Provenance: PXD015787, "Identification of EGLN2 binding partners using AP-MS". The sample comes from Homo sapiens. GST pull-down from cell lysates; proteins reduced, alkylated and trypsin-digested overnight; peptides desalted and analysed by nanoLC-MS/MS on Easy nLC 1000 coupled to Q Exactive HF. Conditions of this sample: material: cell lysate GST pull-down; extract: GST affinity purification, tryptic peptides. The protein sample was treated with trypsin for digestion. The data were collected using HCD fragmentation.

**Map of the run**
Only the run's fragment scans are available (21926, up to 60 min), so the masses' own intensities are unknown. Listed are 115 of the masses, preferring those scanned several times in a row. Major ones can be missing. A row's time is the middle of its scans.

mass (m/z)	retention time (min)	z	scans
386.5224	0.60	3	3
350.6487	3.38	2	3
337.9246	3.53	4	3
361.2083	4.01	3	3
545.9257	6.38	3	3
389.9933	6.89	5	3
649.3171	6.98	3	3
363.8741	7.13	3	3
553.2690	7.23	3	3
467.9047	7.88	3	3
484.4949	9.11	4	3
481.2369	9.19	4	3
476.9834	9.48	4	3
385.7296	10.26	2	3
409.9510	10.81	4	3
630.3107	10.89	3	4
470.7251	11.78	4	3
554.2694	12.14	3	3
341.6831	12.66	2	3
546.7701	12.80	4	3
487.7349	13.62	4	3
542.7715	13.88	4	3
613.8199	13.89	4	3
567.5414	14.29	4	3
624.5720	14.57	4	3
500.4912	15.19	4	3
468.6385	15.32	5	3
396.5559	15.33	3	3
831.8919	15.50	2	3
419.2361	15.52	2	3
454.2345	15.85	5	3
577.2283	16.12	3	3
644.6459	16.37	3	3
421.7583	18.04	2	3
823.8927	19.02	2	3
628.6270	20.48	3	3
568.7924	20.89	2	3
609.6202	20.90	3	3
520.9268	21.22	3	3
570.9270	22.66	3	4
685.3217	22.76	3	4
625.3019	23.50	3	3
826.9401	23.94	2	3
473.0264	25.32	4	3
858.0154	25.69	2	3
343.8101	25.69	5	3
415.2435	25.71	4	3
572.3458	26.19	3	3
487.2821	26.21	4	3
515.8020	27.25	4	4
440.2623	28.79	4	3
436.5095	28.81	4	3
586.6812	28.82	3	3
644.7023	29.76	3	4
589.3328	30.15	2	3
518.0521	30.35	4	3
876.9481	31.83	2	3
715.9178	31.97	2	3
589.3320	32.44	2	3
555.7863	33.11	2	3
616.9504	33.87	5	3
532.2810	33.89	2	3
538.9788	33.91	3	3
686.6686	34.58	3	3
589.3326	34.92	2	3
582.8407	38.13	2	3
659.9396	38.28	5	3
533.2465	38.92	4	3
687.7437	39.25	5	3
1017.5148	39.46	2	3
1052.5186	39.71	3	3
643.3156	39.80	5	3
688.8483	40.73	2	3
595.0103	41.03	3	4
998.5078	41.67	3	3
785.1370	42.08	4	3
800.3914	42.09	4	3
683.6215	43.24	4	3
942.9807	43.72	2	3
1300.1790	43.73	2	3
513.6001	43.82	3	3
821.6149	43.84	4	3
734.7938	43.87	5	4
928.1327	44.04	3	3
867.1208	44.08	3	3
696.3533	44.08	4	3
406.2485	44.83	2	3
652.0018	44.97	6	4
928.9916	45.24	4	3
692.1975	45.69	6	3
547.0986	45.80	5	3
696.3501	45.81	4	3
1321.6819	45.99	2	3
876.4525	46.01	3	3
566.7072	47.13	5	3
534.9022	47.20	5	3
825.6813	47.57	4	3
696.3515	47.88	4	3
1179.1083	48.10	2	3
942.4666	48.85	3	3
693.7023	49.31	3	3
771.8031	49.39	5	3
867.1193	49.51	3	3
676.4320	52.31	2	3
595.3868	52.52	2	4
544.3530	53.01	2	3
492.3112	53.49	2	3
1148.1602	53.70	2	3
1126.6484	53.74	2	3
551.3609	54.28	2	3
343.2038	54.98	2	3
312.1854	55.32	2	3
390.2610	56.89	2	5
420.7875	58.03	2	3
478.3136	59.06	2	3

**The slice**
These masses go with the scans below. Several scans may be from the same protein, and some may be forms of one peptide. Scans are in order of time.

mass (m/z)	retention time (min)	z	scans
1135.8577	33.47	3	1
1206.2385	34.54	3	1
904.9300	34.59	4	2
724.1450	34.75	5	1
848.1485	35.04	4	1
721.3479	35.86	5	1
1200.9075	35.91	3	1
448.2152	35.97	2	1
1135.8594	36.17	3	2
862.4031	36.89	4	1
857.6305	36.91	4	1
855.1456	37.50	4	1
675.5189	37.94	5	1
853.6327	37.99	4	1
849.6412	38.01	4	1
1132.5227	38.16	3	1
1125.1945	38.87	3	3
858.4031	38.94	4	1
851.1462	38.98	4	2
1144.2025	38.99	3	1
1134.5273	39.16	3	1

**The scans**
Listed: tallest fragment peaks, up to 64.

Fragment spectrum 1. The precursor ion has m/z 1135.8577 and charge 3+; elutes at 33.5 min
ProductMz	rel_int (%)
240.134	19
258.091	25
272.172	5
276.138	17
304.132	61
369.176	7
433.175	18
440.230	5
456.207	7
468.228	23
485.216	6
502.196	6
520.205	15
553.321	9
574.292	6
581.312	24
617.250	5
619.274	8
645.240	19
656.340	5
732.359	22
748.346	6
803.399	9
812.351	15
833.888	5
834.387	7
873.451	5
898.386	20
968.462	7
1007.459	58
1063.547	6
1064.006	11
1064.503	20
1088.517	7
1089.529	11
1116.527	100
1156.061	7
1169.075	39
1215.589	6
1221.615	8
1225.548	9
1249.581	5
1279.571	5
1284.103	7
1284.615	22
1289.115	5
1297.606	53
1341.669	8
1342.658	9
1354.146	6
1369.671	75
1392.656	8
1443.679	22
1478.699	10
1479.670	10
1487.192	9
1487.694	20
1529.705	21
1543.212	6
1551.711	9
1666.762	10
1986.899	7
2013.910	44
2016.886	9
Top candidate: none found

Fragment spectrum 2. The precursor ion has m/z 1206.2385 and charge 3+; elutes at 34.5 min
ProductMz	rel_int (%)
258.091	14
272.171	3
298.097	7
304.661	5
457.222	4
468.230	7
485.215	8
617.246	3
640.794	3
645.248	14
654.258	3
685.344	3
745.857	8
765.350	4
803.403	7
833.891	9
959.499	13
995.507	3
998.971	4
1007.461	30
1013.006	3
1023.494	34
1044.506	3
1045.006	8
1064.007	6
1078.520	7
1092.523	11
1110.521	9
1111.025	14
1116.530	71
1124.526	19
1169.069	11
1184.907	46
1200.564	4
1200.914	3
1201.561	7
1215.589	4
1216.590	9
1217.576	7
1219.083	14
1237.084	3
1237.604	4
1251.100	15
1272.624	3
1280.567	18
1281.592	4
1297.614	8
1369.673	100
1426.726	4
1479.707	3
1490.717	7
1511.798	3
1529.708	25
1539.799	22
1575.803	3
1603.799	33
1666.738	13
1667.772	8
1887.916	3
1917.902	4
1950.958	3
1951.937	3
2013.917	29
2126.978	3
Top candidate: ARM(ox)GVESYLPC(cam)PLLPSYHC(cam)PGVPSEASAGSGTPR
Confidence: high
Source protein: Prolyl hydroxylase EGLN2 (EGLN2, Q96KS0)
Ions assigned: 258.091 internal PC(cam); 272.171 y2+; 298.097 internal HC(cam); 468.230 internal LPC(cam)P; 485.215 internal PSYH; 640.794 b11++; 645.248 internal PSYHC(cam); 685.344 y15++; 745.857 b13++; 765.350 y16++; 803.403 y9+; 833.891 y17++; 959.499 b9-CH4SO+; 995.507 a9+; 1007.461 y20++; 1023.494 b9+; 1044.506 b18++; 1064.007 y21++; 1116.530 y12+; 1124.526 b19++; 1169.069 y23++; 1184.907 precursor-CH4SO+++; 1200.564 precursor-NH3+++; 1201.561 b21++; 1215.589 y13+; 1251.100 b22++; 1272.624 y14+; 1280.567 b11+; 1297.614 y25++; 1369.673 y15+; 1426.726 b13-CH4SO+; 1490.717 b13+; 1529.708 y16+; 1539.799 b14-CH4SO+; 1575.803 a14+; 1603.799 b14+; 1950.958 b17+; 2013.917 y20+; 2126.978 y21+

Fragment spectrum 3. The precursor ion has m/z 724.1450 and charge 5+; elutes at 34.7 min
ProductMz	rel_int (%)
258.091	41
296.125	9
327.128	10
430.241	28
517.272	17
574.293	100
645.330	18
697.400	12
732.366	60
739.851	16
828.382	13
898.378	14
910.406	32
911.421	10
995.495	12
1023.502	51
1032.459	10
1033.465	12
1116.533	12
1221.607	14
Top candidate: ARM(ox)GVESYLPC(cam)PLLPSYHC(cam)PGVPSEASAGSGTPR
Confidence: low
Source protein: Prolyl hydroxylase EGLN2 (EGLN2, Q96KS0), if the peptide is right
Ions assigned: 258.091 internal PC(cam); 430.241 y4+; 517.272 y5+; 574.293 y6+; 645.330 y7+; 732.366 y8+; 910.406 b8+; 995.495 a9+; 1023.502 b9+; 1116.533 y12+

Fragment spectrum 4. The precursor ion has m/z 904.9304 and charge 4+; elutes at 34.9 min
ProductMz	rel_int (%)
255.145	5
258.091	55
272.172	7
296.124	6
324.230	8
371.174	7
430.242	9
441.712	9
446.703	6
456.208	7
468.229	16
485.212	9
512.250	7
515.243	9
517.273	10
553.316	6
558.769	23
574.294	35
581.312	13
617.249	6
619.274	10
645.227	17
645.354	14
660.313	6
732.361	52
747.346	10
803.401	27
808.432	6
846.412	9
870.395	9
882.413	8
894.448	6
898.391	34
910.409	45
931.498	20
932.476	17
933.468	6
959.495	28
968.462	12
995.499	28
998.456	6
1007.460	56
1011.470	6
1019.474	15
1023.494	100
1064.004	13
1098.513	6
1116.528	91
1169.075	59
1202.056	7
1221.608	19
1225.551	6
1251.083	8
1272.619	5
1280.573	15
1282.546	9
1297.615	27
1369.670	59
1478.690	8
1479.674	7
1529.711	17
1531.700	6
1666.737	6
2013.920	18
The same neutral mass as scan 2, at another charge and at about the same time. The peaks in common include scan 2's y14+, y15+, y16+, y20+, y20++, y21++, y23++ and y25++.
Top candidate: ARM(ox)GVESYLPC(cam)PLLPSYHC(cam)PGVPSEASAGSGTPR
Confidence: very high
Source protein: Prolyl hydroxylase EGLN2 (EGLN2, Q96KS0)
Ions assigned: 255.145 y2-NH3+; 258.091 internal PC(cam); 272.172 y2+; 324.230 internal PLL; 371.174 internal LPC(cam); 430.242 y4+; 446.703 b8-H2O++; 468.229 internal LPC(cam)P; 485.212 internal PSYH; 512.250 b9++; 517.273 y5+; 558.769 y12++; 574.294 y6+; 581.312 internal PC(cam)PLL; 660.313 b6+; 732.361 y8+; 747.346 b7+; 803.401 y9+; 846.412 b8-CH4SO+; 882.413 a8+; 894.448 b16++; 910.409 b8+; 959.495 b9-CH4SO+; 995.499 a9+; 998.456 y20-H2O++; 1007.460 y20++; 1019.474 y11+; 1023.494 b9+; 1064.004 y21++; 1098.513 y12-H2O+; 1116.528 y12+; 1169.075 y23++; 1251.083 b22++; 1272.619 y14+; 1280.573 b11+; 1297.615 y25++; 1369.670 y15+; 1529.711 y16+; 2013.920 y20+

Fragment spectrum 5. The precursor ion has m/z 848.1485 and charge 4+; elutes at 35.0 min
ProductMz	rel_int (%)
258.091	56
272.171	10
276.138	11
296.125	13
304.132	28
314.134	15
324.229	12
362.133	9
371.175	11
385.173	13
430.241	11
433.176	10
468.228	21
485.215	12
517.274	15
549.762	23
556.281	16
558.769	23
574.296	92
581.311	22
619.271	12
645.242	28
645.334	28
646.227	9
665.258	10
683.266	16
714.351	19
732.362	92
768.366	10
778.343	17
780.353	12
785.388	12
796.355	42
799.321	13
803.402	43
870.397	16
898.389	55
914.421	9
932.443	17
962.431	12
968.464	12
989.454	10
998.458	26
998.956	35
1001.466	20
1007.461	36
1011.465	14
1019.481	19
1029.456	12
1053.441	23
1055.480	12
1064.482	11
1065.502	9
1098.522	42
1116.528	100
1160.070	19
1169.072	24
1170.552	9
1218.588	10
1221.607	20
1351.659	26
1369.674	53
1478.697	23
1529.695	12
Relative to scan 4, this peptide measures about 227.13 Da lighter. Shared peaks include scan 4's y9+, y11+, y12+, y12++, y15+, y16+, y20++ and y23++. Moved by the same mass: scan 4's b6+ to 433.176 (b4+ here), b8+ to 683.266 (b6+ here), b9+ to 796.355 (b7+ here), b11+ to 1053.441 (b9+ here).
Top candidate: M(ox)GVESYLPC(cam)PLLPSYHC(cam)PGVPSEASAGSGTPR
Confidence: very high
Source protein: Prolyl hydroxylase EGLN2 (EGLN2, Q96KS0)
Ions assigned: 258.091 internal PC(cam); 272.171 y2+; 276.138 a3+; 296.125 internal PSE-H2O; 304.132 b3+; 314.134 internal PSE; 324.229 internal PLL; 371.175 internal LPC(cam); 385.173 internal PSEA; 430.241 y4+; 433.176 b4+; 468.228 internal LPC(cam)P; 485.215 internal PSYH; 517.274 y5+; 549.762 y12-H2O++; 556.281 y6-H2O+; 558.769 y12++; 574.296 y6+; 581.311 internal PC(cam)PLL; 619.271 b6-CH4SO+; 645.242 internal PSYHC(cam); 645.334 y7+; 665.258 b6-H2O+; 683.266 b6+; 714.351 y8-H2O+; 732.362 y8+; 768.366 a7+; 778.343 b7-H2O+; 785.388 y9-H2O+; 796.355 b7+; 803.402 y9+; 932.443 y10+; 998.458 y20-H2O++; 998.956 y20-NH3++; 1001.466 y11-H2O+; 1007.461 y20++; 1019.481 y11+; 1053.441 b9+; 1055.480 y21-NH3++; 1098.522 y12-H2O+; 1116.528 y12+; 1160.070 y23-H2O++; 1169.072 y23++; 1351.659 y15-H2O+; 1369.674 y15+; 1529.695 y16+

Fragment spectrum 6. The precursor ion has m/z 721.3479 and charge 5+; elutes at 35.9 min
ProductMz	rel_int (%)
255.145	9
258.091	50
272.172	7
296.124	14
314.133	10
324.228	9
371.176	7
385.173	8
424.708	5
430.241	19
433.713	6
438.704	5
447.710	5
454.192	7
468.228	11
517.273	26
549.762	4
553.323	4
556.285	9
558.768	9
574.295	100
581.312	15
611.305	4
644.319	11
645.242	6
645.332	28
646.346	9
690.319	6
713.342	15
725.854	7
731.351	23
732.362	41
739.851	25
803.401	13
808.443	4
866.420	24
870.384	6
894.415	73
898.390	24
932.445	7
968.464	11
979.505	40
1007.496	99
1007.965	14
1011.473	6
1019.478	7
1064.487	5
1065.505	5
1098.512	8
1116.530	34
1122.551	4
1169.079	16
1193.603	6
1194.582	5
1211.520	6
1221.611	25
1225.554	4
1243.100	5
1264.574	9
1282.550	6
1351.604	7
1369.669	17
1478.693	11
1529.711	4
Top candidate: ARMGVESYLPC(cam)PLLPSYHC(cam)PGVPSEASAGSGTPR via the M+2 peak
Confidence: very high
Source protein: Prolyl hydroxylase EGLN2 (EGLN2, Q96KS0)
Ions assigned: 255.145 y2-NH3+; 258.091 internal PC(cam); 272.172 y2+; 296.124 internal PSE-H2O; 314.133 internal PSE; 324.228 internal PLL; 371.176 internal LPC(cam); 385.173 internal PSEA; 430.241 y4+; 438.704 b8-H2O++; 447.710 b8++; 468.228 internal LPC(cam)P; 517.273 y5+; 549.762 y12-H2O++; 556.285 y6-H2O+; 558.768 y12++; 574.295 y6+; 581.312 internal PC(cam)PLL; 644.319 b6+; 645.242 internal PSYHC(cam); 645.332 y7+; 713.342 b7-H2O+; 731.351 b7+; 732.362 y8+; 803.401 y9+; 866.420 a8+; 894.415 b8+; 932.445 y10+; 979.505 a9+; 1007.496 b9+; 1019.478 y11+; 1098.512 y12-H2O+; 1116.530 y12+; 1169.079 y23++; 1243.100 b22++; 1264.574 b11+; 1369.669 y15+; 1478.693 b27++; 1529.711 y16+

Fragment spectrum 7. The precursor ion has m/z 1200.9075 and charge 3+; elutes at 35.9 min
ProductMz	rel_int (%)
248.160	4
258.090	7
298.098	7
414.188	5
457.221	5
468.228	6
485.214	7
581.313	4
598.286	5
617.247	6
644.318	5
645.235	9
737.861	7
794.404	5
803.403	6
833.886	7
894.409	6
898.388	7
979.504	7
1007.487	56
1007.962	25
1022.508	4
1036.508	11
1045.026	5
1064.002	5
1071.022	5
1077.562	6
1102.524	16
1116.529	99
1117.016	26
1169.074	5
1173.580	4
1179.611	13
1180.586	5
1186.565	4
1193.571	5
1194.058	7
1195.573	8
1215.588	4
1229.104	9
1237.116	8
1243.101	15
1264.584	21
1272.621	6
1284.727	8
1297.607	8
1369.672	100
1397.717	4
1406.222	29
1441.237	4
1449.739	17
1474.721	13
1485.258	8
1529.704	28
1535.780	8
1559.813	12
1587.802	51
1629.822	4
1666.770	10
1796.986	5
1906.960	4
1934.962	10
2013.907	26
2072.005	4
Compared with scan 4, the neutral mass is about 15.99 Da lighter. Shared peaks include scan 4's y12+, y14+, y15+, y16+, y20+, y21++, y23++ and y25++. Moved by the same mass, divided by the ion's charge: that scan's b6+ to 644.318, b8+ to 894.409, b11+ to 1264.584, b22++ to 1243.101.
Top candidate: ARMGVESYLPC(cam)PLLPSYHC(cam)PGVPSEASAGSGTPR
Confidence: high
Source protein: Prolyl hydroxylase EGLN2 (EGLN2, Q96KS0)
Ions assigned: 258.090 internal PC(cam); 298.098 internal HC(cam); 468.228 internal LPC(cam)P; 485.214 internal PSYH; 581.313 internal PC(cam)PLL; 644.318 b6+; 737.861 b13++; 794.404 b14++; 803.403 y9+; 833.886 y17++; 894.409 b8+; 1036.508 b18++; 1064.002 y21++; 1116.529 y12+; 1169.074 y23++; 1193.571 b21++; 1215.588 y13+; 1243.101 b22++; 1264.584 b11+; 1272.621 y14+; 1297.607 y25++; 1369.672 y15+; 1474.721 b13+; 1529.704 y16+; 1559.813 a14+; 1587.802 b14+; 1666.770 y17+; 1906.960 a17+; 1934.962 b17+; 2013.907 y20+; 2072.005 b18+

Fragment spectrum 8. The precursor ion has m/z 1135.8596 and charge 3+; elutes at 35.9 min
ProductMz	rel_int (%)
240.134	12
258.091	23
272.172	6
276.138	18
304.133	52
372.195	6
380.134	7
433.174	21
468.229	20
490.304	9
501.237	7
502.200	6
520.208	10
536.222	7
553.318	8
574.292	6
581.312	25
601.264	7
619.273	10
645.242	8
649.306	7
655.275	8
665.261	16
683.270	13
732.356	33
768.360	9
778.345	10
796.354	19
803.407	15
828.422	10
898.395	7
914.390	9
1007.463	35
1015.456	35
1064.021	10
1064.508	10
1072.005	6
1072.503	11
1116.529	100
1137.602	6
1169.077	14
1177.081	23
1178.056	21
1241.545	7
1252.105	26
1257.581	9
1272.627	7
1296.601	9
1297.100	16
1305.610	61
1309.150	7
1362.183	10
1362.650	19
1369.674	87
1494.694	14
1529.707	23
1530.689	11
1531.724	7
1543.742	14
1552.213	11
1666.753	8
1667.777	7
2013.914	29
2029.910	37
Against scan 5, this peptide measures about 15.99 Da heavier. Shared peaks include scan 5's b7+, y2+, y6+, y8+, y9+, y12+, y15+ and y16+. Moved by the same mass, divided by the ion's charge: scan 5's y20++ to 1015.456, y23++ to 1177.081.
Top candidate: M(ox)GVESYLPC(cam)PLLP(ox)SYHC(cam)PGVPSEASAGSGTPR
Confidence: low
Other candidates: M(ox)GVESYLP(ox)C(cam)PLLPSYHC(cam)PGVPSEASAGSGTPR, very low
Source protein: Prolyl hydroxylase EGLN2 (EGLN2, Q96KS0), if the peptide is right
Ions assigned (best match): 240.134 b3-CH4SO+; 258.091 internal PC(cam); 272.172 y2+; 276.138 a3+; 304.133 b3+; 433.174 b4+; 468.229 internal LPC(cam)P; 501.237 y11-H2O++; 502.200 b5-H2O+; 520.208 b5+; 574.292 y6+; 581.312 internal PC(cam)PLL; 619.273 b6-CH4SO+; 655.275 a6+; 665.261 b6-H2O+; 683.270 b6+; 732.356 y8+; 768.360 a7+; 778.345 b7-H2O+; 796.354 b7+; 803.407 y9+; 1015.456 y20++; 1072.005 y21++; 1072.503 y21++ iso1; 1116.529 y12+; 1177.081 y23++; 1272.627 y14+; 1296.601 y25-H2O++; 1297.100 y25-NH3++; 1305.610 y25++; 1369.674 y15+; 1529.707 y16+; 1666.753 y17+; 2029.910 y20+

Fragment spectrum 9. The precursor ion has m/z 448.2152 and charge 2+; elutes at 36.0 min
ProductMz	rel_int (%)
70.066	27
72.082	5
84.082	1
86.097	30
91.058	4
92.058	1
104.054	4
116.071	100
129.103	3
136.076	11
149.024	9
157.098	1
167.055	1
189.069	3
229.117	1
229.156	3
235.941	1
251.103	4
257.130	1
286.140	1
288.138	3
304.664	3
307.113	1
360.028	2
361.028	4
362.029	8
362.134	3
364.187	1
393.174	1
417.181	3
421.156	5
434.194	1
Top candidate: MGVESYLP
Confidence: high
Source protein: Prolyl hydroxylase EGLN2 (EGLN2, Q96KS0)
Ions assigned: 70.066 immonium P; 72.082 immonium V; 86.097 immonium L/I; 104.054 immonium M; 116.071 y1+; 129.103 internal GV-CO; 136.076 immonium Y; 157.098 internal GV; 189.069 b2+; 229.117 internal VE; 229.156 y2+; 251.103 internal SY; 286.140 internal GVE; 288.138 b3+; 364.187 internal SYL; 417.181 b4+

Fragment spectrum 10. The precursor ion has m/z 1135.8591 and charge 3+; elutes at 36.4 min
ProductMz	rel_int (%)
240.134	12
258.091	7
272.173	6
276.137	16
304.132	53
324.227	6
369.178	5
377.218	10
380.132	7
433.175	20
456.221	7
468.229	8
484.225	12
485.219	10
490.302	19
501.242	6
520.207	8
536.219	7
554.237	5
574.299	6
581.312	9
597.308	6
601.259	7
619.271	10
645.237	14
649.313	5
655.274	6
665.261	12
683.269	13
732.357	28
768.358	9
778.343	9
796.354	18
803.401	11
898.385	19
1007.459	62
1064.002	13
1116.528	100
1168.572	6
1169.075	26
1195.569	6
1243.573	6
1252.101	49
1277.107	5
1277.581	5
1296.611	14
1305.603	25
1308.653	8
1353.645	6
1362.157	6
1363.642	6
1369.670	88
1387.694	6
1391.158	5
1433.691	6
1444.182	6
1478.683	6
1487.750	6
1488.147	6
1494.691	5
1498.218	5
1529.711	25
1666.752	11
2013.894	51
Relative to scan 5, the neutral mass is about 15.99 Da heavier. Recurring here: that scan's y6+, y8+, y9+, y12+, y15+, y16+, y20++ and y23++.
Top candidate: M(ox)GVESYLP(ox)C(cam)PLLPSYHC(cam)PGVPSEASAGSGTPR
Confidence: high
Source protein: Prolyl hydroxylase EGLN2 (EGLN2, Q96KS0)
Ions assigned: 240.134 b3-CH4SO+; 258.091 internal C(cam)P; 272.173 y2+; 276.137 a3+; 304.132 b3+; 324.227 internal PLL; 369.178 b4-CH4SO+; 433.175 b4+; 484.225 internal LP(ox)C(cam)P; 501.242 y11-H2O++; 520.207 b5+; 574.299 y6+; 597.308 internal P(ox)C(cam)PLL; 619.271 b6-CH4SO+; 655.274 a6+; 665.261 b6-H2O+; 683.269 b6+; 732.357 y8+; 768.358 a7+; 778.343 b7-H2O+; 796.354 b7+; 803.401 y9+; 1007.459 y20++; 1064.002 y21++; 1116.528 y12+; 1169.075 y23++; 1296.611 y25-H2O++; 1305.603 y25++; 1353.645 y26-NH3++; 1362.157 y26++; 1369.670 y15+; 1478.683 y28-NH3++; 1529.711 y16+; 1666.752 y17+; 2013.894 y20+

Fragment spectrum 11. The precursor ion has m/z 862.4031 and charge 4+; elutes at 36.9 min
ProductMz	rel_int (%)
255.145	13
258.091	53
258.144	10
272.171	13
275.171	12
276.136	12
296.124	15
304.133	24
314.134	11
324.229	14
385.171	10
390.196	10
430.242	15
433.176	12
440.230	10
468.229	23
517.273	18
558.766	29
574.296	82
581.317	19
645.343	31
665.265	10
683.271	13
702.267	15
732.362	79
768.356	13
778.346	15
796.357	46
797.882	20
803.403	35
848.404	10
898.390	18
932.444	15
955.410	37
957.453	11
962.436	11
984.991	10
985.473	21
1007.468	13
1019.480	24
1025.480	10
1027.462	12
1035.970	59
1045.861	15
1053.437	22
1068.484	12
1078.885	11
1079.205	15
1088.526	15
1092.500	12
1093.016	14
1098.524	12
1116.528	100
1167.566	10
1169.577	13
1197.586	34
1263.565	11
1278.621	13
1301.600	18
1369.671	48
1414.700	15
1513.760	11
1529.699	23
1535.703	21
Relative to scan 10, this peptide measures about 41.03 Da heavier. The peaks in common include scan 10's b7+, y2+, y6+, y8+, y9+, y12+, y15+ and y16+.
Top candidate: M(ox)GVESYLPC(cam)PLLPSYH(cam)C(cam)PGVPSEASAGSGTPR
Confidence: moderate
Source protein: Prolyl hydroxylase EGLN2 (EGLN2, Q96KS0), if the peptide is right
Ions assigned: 255.145 y2-NH3+; 258.091 internal PC(cam); 272.171 y2+; 276.136 a3+; 296.124 internal PSE-H2O; 304.133 b3+; 314.134 internal PSE; 324.229 internal PLL; 385.171 internal PSEA; 430.242 y4+; 433.176 b4+; 468.229 internal LPC(cam)P; 517.273 y5+; 558.766 y12++; 574.296 y6+; 665.265 b6-H2O+; 683.271 b6+; 702.267 internal PSYH(cam)C(cam); 732.362 y8+; 768.356 a7+; 778.346 b7-H2O+; 796.357 b7+; 803.403 y9+; 932.444 y10+; 1019.480 y11+; 1027.462 y20-NH3++; 1035.970 y20++; 1053.437 b9+; 1092.500 y21++; 1098.524 y12-H2O+; 1116.528 y12+; 1197.586 y23++; 1263.565 b11+; 1369.671 y15+; 1529.699 y16+

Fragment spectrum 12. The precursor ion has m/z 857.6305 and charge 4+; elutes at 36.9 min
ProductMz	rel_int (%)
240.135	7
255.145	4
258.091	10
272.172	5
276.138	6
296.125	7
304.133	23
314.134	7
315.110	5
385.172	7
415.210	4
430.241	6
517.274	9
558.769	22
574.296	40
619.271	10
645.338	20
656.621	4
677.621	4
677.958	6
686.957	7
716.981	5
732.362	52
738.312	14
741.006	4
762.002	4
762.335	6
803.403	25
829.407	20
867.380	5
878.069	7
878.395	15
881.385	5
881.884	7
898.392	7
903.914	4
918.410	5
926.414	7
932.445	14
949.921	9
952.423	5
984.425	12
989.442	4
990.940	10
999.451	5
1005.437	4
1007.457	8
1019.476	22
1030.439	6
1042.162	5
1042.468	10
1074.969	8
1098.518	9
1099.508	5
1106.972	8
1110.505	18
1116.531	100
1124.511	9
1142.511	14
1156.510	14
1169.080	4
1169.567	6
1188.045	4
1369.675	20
Against scan 10, this peptide measures about 21.94 Da heavier. Recurring here: scan 10's y2+, y6+, y8+, y9+, y12+, y15+, y20++ and y23++.
Top candidate: M(ox)GVESYLPC(cam)PLLPSYHC(cam)PGVPSEASAGSGTPR + a calcium ion in place of two protons (+37.947 Da) (site open)
Confidence: high
Source protein: Prolyl hydroxylase EGLN2 (EGLN2, Q96KS0)
Ions assigned: 240.135 b3-CH4SO+; 255.145 y2-NH3+; 258.091 internal PC(cam); 272.172 y2+; 276.138 a3+; 296.125 internal PSE-H2O; 304.133 b3+; 314.134 internal PSE; 315.110 internal C(cam)PG; 385.172 internal PSEA; 430.241 y4+; 517.274 y5+; 558.769 y12++; 574.296 y6+; 645.338 y7+; 732.362 y8+; 803.403 y9+; 932.445 y10+; 949.921 b16++; 1007.457 y20++; 1019.476 y11+; 1098.518 y12-H2O+; 1099.508 y12-NH3+; 1106.972 b19++; 1116.531 y12+; 1156.510 b20++; 1169.080 y23++; 1369.675 y15+

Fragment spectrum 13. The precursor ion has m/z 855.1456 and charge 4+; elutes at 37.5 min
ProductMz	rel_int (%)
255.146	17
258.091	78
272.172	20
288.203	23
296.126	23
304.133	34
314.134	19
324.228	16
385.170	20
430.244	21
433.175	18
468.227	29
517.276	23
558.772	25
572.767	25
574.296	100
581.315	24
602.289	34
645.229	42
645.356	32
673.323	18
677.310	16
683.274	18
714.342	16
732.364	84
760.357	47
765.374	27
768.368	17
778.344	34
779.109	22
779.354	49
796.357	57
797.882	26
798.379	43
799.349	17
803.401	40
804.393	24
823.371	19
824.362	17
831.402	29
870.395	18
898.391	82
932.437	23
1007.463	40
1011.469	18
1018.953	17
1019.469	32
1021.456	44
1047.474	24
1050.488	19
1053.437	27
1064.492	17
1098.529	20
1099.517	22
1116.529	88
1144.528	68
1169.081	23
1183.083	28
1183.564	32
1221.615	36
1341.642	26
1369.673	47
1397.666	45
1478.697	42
Compared with scan 10, this peptide measures about 12.00 Da heavier. Recurring here: scan 10's b3+, b4+, b6+, b7+, y2+, y6+, y8+ and y9+.
Top candidate: M(ox)GVESYLPC(cam)PLLPSYHC(cam)PGVPS(fo)EASAGSGTPR
Confidence: moderate
Other candidates: M(ox)GVESYLPC(cam)PLLPS(fo)YHC(cam)PGVPSEASAGSGTPR, very low
Source protein: Prolyl hydroxylase EGLN2 (EGLN2, Q96KS0), if the peptide is right
Ions assigned (best match): 255.146 y2-NH3+; 258.091 internal PC(cam); 272.172 y2+; 304.133 b3+; 324.228 internal PLL; 430.244 y4+; 433.175 b4+; 468.227 internal LPC(cam)P; 517.276 y5+; 572.767 y12++; 574.296 y6+; 581.315 internal PC(cam)PLL; 683.274 b6+; 732.364 y8+; 778.344 b7-H2O+; 779.354 y16++; 796.357 b7+; 803.401 y9+; 932.437 y10+; 1021.456 y20++; 1047.474 y11+; 1050.488 b18-H2O++; 1053.437 b9+; 1144.528 y12+; 1183.083 y23++; 1397.666 y15+

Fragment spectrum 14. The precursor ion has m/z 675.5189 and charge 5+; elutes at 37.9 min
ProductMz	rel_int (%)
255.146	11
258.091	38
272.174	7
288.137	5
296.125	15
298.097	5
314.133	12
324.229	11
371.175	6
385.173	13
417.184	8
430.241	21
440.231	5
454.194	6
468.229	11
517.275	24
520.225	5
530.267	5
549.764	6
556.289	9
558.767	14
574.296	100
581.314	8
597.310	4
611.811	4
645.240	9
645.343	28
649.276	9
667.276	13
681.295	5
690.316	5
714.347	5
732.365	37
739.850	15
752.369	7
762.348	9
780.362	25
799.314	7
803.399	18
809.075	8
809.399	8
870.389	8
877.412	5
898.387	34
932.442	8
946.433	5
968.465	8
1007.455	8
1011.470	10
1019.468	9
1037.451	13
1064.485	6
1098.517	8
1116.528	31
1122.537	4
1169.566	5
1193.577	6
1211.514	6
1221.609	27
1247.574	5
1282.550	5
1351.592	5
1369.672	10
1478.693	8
Against scan 5, this peptide measures about 16.01 Da lighter. Shared peaks include that scan's y8+, y9+, y10+, y11+, y12+, y12++, y15+ and y20++. Moved by the same mass: scan 5's b7+ to 780.362, b9+ to 1037.451.
Top candidate: MGVESYLPC(cam)PLLPSYHC(cam)PGVPSEASAGSGTPR
Confidence: very high
Source protein: Prolyl hydroxylase EGLN2 (EGLN2, Q96KS0)
Ions assigned: 255.146 y2-NH3+; 258.091 internal PC(cam); 272.174 y2+; 288.137 b3+; 296.125 internal PSE-H2O; 298.097 internal HC(cam); 314.133 internal PSE; 324.229 internal PLL; 371.175 internal LPC(cam); 385.173 internal PSEA; 417.184 b4+; 430.241 y4+; 468.229 internal LPC(cam)P; 517.275 y5+; 549.764 y12-H2O++; 556.289 y6-H2O+; 558.767 y12++; 574.296 y6+; 581.314 internal PC(cam)PLL; 645.343 y7+; 649.276 b6-H2O+; 667.276 b6+; 714.347 y8-H2O+; 732.365 y8+; 752.369 a7+; 762.348 b7-H2O+; 780.362 b7+; 803.399 y9+; 877.412 b8+; 932.442 y10+; 1007.455 y20++; 1019.468 y11+; 1037.451 b9+; 1098.517 y12-H2O+; 1116.528 y12+; 1247.574 b11+; 1369.672 y15+

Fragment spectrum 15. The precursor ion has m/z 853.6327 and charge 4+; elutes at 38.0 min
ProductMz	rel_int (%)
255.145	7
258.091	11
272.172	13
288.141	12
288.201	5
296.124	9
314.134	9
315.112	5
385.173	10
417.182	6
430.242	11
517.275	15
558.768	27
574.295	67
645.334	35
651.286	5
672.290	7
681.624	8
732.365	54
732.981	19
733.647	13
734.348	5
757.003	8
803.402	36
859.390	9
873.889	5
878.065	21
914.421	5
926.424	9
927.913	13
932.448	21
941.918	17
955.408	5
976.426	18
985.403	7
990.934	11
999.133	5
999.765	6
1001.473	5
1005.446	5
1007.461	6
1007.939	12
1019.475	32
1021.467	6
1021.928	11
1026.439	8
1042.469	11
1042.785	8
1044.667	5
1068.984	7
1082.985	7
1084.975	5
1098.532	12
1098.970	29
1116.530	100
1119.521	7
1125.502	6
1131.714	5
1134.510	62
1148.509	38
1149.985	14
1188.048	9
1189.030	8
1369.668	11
Top candidate: unidentified

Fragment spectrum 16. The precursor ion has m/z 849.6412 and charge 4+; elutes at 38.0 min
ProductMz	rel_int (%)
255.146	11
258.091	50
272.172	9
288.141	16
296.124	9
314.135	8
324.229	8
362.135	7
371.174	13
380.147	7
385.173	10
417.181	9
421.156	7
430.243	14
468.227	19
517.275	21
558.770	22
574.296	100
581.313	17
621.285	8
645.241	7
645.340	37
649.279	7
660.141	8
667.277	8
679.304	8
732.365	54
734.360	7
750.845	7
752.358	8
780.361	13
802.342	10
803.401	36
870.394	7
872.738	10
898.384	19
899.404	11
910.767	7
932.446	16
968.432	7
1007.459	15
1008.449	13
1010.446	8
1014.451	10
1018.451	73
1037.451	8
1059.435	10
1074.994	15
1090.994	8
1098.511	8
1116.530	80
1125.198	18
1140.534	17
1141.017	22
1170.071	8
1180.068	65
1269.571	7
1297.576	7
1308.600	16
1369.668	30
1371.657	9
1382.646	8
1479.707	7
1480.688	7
Top candidate: no peptide assigned

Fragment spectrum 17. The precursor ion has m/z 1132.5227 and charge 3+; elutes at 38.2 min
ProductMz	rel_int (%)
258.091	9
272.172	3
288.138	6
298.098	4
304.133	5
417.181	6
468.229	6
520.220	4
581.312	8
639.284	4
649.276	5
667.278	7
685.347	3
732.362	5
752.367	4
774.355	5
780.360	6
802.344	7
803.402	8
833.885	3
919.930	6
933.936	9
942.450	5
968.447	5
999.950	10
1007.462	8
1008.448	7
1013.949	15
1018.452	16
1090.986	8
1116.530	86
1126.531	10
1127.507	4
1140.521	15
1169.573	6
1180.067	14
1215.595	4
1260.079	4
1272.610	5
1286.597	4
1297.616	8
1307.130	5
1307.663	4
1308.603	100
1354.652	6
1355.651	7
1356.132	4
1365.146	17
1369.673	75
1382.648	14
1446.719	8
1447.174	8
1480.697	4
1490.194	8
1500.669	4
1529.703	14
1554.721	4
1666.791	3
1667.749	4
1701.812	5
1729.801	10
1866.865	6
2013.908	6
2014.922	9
Top candidate: unknown

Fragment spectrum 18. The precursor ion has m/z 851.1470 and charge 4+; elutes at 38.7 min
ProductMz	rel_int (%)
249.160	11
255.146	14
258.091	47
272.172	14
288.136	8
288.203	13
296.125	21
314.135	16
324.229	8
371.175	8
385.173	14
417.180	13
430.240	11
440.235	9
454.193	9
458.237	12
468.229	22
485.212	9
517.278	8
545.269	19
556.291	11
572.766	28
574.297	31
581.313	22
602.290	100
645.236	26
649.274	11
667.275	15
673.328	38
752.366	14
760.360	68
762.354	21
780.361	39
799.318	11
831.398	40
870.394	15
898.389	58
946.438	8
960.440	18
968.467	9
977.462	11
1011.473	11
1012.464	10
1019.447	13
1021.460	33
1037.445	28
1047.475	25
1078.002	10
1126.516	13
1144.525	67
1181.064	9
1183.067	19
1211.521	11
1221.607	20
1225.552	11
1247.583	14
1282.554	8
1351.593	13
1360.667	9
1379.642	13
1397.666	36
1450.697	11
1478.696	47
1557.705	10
Against scan 14, this peptide measures about 28.00 Da heavier. Recurring here: that scan's b3+, b4+, b6+, b7+, b9+, b11+, y2+ and y4+. Shifted by that mass: scan 14's y5+ to 545.269, y6+ to 602.290, y7+ to 673.328, y8+ to 760.360, y9+ to 831.398.
Top candidate: MGVESYLPC(cam)PLLPSYHC(cam)PGVPSEASAGS(fo)GTPR
Confidence: high
Source protein: Prolyl hydroxylase EGLN2 (EGLN2, Q96KS0)
Ions assigned: 255.146 y2-NH3+; 258.091 internal PC(cam); 272.172 y2+; 288.136 b3+; 296.125 internal PSE-H2O; 314.135 internal PSE; 324.229 internal PLL; 371.175 internal LPC(cam); 385.173 internal PSEA; 417.180 b4+; 430.240 y4+; 468.229 internal LPC(cam)P; 485.212 internal PSYH; 545.269 y5+; 572.766 y12++; 581.313 internal PC(cam)PLL; 602.290 y6+; 667.275 b6+; 673.328 y7+; 752.366 a7+; 760.360 y8+; 762.354 b7-H2O+; 780.361 b7+; 831.398 y9+; 960.440 y10+; 1021.460 y20++; 1037.445 b9+; 1047.475 y11+; 1078.002 y21++; 1126.516 y12-H2O+; 1144.525 y12+; 1183.067 y23++; 1247.583 b11+; 1360.667 b12+; 1397.666 y15+; 1557.705 y16+

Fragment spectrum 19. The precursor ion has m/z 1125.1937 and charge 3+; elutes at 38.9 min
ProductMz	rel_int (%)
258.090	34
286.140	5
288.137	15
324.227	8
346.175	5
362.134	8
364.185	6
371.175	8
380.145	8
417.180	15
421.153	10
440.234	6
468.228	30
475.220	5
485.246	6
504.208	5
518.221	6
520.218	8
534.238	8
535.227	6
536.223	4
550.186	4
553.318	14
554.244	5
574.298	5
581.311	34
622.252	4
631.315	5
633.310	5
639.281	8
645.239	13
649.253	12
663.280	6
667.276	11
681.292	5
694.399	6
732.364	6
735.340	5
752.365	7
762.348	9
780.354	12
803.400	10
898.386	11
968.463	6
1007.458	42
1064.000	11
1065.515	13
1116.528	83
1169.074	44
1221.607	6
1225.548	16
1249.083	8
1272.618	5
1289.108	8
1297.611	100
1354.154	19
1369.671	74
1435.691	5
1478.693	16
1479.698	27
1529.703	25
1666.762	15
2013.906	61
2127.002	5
Same neutral mass as scan 14, at another charge. The peaks in common include scan 14's b6+, b7+, y6+, y8+, y9+, y12+, y15+ and y20++.
Top candidate: MGVESYLPC(cam)PLLPSYHC(cam)PGVPSEASAGSGTPR
Confidence: very high
Source protein: Prolyl hydroxylase EGLN2 (EGLN2, Q96KS0)
Ions assigned: 258.090 internal PC(cam); 286.140 internal GVE; 288.137 b3+; 324.227 internal PLL; 346.175 internal SYL-H2O; 362.134 internal ESY-H2O; 364.185 internal SYL; 371.175 internal LPC(cam); 380.145 internal ESY; 417.180 b4+; 468.228 internal LPC(cam)P; 504.208 b5+; 534.238 internal YLPC(cam); 574.298 y6+; 581.311 internal PC(cam)PLL; 639.281 a6+; 667.276 b6+; 732.364 y8+; 752.365 a7+; 762.348 b7-H2O+; 780.354 b7+; 803.400 y9+; 1007.458 y20++; 1064.000 y21++; 1116.528 y12+; 1169.074 y23++; 1249.083 y24++; 1272.618 y14+; 1289.108 y25-NH3++; 1297.611 y25++; 1354.154 y26++; 1369.671 y15+; 1435.691 y27++; 1529.703 y16+; 1666.762 y17+; 2013.906 y20+; 2127.002 y21+

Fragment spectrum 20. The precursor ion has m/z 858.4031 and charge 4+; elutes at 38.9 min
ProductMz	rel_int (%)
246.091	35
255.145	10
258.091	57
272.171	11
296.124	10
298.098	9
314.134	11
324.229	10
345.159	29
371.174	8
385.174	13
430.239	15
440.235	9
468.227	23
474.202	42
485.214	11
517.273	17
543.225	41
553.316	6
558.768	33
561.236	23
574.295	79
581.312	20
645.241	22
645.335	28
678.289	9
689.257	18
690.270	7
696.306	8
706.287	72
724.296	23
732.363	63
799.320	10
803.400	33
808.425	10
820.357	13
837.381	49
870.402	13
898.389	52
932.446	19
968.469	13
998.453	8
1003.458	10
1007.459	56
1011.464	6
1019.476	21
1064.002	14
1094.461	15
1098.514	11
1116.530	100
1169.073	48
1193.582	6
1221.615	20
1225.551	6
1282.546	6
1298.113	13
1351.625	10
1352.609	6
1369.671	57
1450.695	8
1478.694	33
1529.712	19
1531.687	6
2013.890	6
Relative to scan 19, this peptide measures about 57.02 Da heavier. The peaks in common include scan 19's y8+, y9+, y12+, y15+, y16+, y20++, y21++ and y23++. Moved by the same mass: scan 19's b3+ to 345.159, b4+ to 474.202, b5+ to 561.236, b6+ to 724.296, b7+ to 837.381.
Top candidate: (cam)-MGVESYLPC(cam)PLLPSYHC(cam)PGVPSEASAGSGTPR
Confidence: moderate
Source protein: Prolyl hydroxylase EGLN2 (EGLN2, Q96KS0), if the peptide is right
Ions assigned: 246.091 b2+; 255.145 y2-NH3+; 258.091 internal PC(cam); 272.171 y2+; 296.124 internal PSE-H2O; 298.098 internal HC(cam); 314.134 internal PSE; 324.229 internal PLL; 345.159 b3+; 371.174 internal LPC(cam); 385.174 internal PSEA; 430.239 y4+; 468.227 internal LPC(cam)P; 474.202 b4+; 485.214 internal PSYH; 517.273 y5+; 543.225 b5-H2O+; 558.768 y12++; 561.236 b5+; 574.295 y6+; 581.312 internal PC(cam)PLL; 645.241 internal PSYHC(cam); 645.335 y7+; 696.306 a6+; 706.287 b6-H2O+; 724.296 b6+; 732.363 y8+; 803.400 y9+; 837.381 b7+; 932.446 y10+; 998.453 y20-H2O++; 1007.459 y20++; 1019.476 y11+; 1064.002 y21++; 1094.461 b9+; 1098.514 y12-H2O+; 1116.530 y12+; 1169.073 y23++; 1369.671 y15+; 1529.712 y16+

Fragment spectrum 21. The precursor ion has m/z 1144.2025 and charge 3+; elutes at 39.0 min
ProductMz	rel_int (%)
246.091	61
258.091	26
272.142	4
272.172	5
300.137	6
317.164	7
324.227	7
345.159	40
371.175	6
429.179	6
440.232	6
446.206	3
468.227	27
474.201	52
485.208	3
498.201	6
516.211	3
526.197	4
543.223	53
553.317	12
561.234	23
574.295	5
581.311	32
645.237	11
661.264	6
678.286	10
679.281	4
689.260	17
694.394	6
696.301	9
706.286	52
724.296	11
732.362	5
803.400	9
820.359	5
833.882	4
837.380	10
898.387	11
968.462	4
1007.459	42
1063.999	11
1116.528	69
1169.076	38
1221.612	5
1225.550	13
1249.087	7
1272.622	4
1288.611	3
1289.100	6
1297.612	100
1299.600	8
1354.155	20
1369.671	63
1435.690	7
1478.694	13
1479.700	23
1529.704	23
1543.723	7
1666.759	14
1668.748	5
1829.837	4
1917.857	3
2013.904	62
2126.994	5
Compared with scan 19, the neutral mass is about 57.03 Da heavier. Shared peaks include scan 19's y20++, y21+, y21++, y23++, y24++, y25++, y26++ and y27++. Moved by the same mass: scan 19's b3+ to 345.159, b4+ to 474.201, b5+ to 561.234, b6+ to 724.296, b7+ to 837.380.
Top candidate: (cam)-MGVESYLPC(cam)PLLPSYHC(cam)PGVPSEASAGSGTPR
Confidence: moderate
Source protein: Prolyl hydroxylase EGLN2 (EGLN2, Q96KS0), if the peptide is right
Ions assigned: 246.091 b2+; 258.091 internal PC(cam); 272.172 y2+; 317.164 a3+; 324.227 internal PLL; 345.159 b3+; 371.175 internal LPC(cam); 446.206 a4+; 468.227 internal LPC(cam)P; 474.201 b4+; 543.223 b5-H2O+; 561.234 b5+; 574.295 y6+; 581.311 internal PC(cam)PLL; 696.301 a6+; 706.286 b6-H2O+; 724.296 b6+; 732.362 y8+; 803.400 y9+; 833.882 y17++; 837.380 b7+; 1007.459 y20++; 1063.999 y21++; 1116.528 y12+; 1169.076 y23++; 1249.087 y24++; 1272.622 y14+; 1288.611 y25-H2O++; 1289.100 y25-NH3++; 1297.612 y25++; 1354.155 y26++; 1369.671 y15+; 1435.690 y27++; 1529.704 y16+; 1543.723 y29++; 1666.759 y17+; 1829.837 y18+; 2013.904 y20+; 2126.994 y21+

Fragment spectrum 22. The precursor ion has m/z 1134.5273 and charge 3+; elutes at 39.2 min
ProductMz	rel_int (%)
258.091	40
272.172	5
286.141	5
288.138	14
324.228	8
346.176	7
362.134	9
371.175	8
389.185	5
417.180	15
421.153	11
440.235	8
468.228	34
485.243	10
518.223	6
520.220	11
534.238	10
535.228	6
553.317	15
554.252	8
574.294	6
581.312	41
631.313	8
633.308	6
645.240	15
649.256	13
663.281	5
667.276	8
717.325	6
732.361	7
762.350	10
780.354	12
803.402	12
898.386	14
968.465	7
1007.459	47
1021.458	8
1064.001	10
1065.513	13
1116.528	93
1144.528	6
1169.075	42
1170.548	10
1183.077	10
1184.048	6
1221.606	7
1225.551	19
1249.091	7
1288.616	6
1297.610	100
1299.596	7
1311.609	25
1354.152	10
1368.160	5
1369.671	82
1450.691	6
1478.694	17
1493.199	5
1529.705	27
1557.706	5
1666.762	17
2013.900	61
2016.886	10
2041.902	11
Top candidate: none found

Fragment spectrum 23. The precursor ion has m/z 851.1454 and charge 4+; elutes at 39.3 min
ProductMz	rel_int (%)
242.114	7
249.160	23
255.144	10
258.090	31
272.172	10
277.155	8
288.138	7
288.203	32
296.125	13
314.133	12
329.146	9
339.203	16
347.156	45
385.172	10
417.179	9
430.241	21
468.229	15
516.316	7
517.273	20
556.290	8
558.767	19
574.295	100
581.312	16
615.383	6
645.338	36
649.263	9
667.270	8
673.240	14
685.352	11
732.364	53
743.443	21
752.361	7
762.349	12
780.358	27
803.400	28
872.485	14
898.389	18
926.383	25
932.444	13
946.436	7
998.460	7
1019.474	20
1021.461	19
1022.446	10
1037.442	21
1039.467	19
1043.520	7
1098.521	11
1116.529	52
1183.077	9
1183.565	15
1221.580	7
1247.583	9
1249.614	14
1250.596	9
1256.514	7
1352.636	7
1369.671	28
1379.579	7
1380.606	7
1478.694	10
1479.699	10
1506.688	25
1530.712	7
The same precursor as scan 18. A modification may sit on another residue here, which would move the fragments between the two sites. Recurring here: that scan's b6+, b7+, b9+, b11+, y2+, y4+, y20++ and y23++.
Top candidate: MGVESYLPC(cam)PLLPS(fo)YHC(cam)PGVPSEASAGSGTPR
Confidence: high
Source protein: Prolyl hydroxylase EGLN2 (EGLN2, Q96KS0)
Ions assigned: 249.160 internal YL-CO; 255.144 y2-NH3+; 258.090 internal PC(cam); 272.172 y2+; 277.155 internal YL; 288.138 b3+; 296.125 internal PSE-H2O; 314.133 internal PSE; 385.172 internal PSEA; 417.179 b4+; 430.241 y4+; 468.229 internal LPC(cam)P; 517.273 y5+; 556.290 y6-H2O+; 558.767 y12++; 574.295 y6+; 581.312 internal PC(cam)PLL; 645.338 y7+; 649.263 b6-H2O+; 667.270 b6+; 673.240 internal PS(fo)YHC(cam); 732.364 y8+; 752.361 a7+; 762.349 b7-H2O+; 780.358 b7+; 803.400 y9+; 932.444 y10+; 1019.474 y11+; 1021.461 y20++; 1037.442 b9+; 1098.521 y12-H2O+; 1116.529 y12+; 1183.077 y23++; 1247.583 b11+; 1352.636 y15-NH3+; 1369.671 y15+

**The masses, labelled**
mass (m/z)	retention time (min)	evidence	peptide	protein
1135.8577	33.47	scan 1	no label	-
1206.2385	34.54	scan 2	ARM(ox)GVESYLPC(cam)PLLPSYHC(cam)PGVPSEASAGSGTPR	EGLN2
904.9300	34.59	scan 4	ARM(ox)GVESYLPC(cam)PLLPSYHC(cam)PGVPSEASAGSGTPR	EGLN2
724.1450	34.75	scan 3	ARM(ox)GVESYLPC(cam)PLLPSYHC(cam)PGVPSEASAGSGTPR (uncertain)	EGLN2, if the peptide is right
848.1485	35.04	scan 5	M(ox)GVESYLPC(cam)PLLPSYHC(cam)PGVPSEASAGSGTPR	EGLN2
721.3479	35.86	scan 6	ARMGVESYLPC(cam)PLLPSYHC(cam)PGVPSEASAGSGTPR via the M+2 peak	EGLN2
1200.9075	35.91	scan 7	ARMGVESYLPC(cam)PLLPSYHC(cam)PGVPSEASAGSGTPR	EGLN2
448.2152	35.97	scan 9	MGVESYLP	EGLN2
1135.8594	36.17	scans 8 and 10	M(ox)GVESYLP(ox)C(cam)PLLPSYHC(cam)PGVPSEASAGSGTPR	EGLN2
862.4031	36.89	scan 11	M(ox)GVESYLPC(cam)PLLPSYH(cam)C(cam)PGVPSEASAGSGTPR (uncertain)	EGLN2, if the peptide is right
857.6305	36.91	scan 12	M(ox)GVESYLPC(cam)PLLPSYHC(cam)PGVPSEASAGSGTPR with a calcium ion in place of two protons (+37.947 Da) (unlocalised)	EGLN2
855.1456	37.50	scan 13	M(ox)GVESYLPC(cam)PLLPSYHC(cam)PGVPS(fo)EASAGSGTPR (uncertain)	EGLN2, if the peptide is right
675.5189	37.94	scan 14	MGVESYLPC(cam)PLLPSYHC(cam)PGVPSEASAGSGTPR	EGLN2
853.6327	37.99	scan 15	no label	-
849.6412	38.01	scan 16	no label	-
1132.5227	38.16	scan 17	no label	-
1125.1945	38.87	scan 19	MGVESYLPC(cam)PLLPSYHC(cam)PGVPSEASAGSGTPR	EGLN2
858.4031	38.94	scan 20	(cam)-MGVESYLPC(cam)PLLPSYHC(cam)PGVPSEASAGSGTPR (uncertain)	EGLN2, if the peptide is right
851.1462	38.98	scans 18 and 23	MGVESYLPC(cam)PLLPSYHC(cam)PGVPSEASAGS(fo)GTPR	EGLN2
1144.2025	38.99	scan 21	(cam)-MGVESYLPC(cam)PLLPSYHC(cam)PGVPSEASAGSGTPR (uncertain)	EGLN2, if the peptide is right
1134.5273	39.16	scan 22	no label	-

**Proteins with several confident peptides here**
- Scans 2, 4, 5, 6, 7, 9, 10, 12, 14, 18, 19 and 23: 3 peptides of Prolyl hydroxylase EGLN2 (EGLN2, Q96KS0). These scans cover residues 32-65 of its 407 residues. Scans 3, 8, 11, 13, 20 and 21 may belong here too.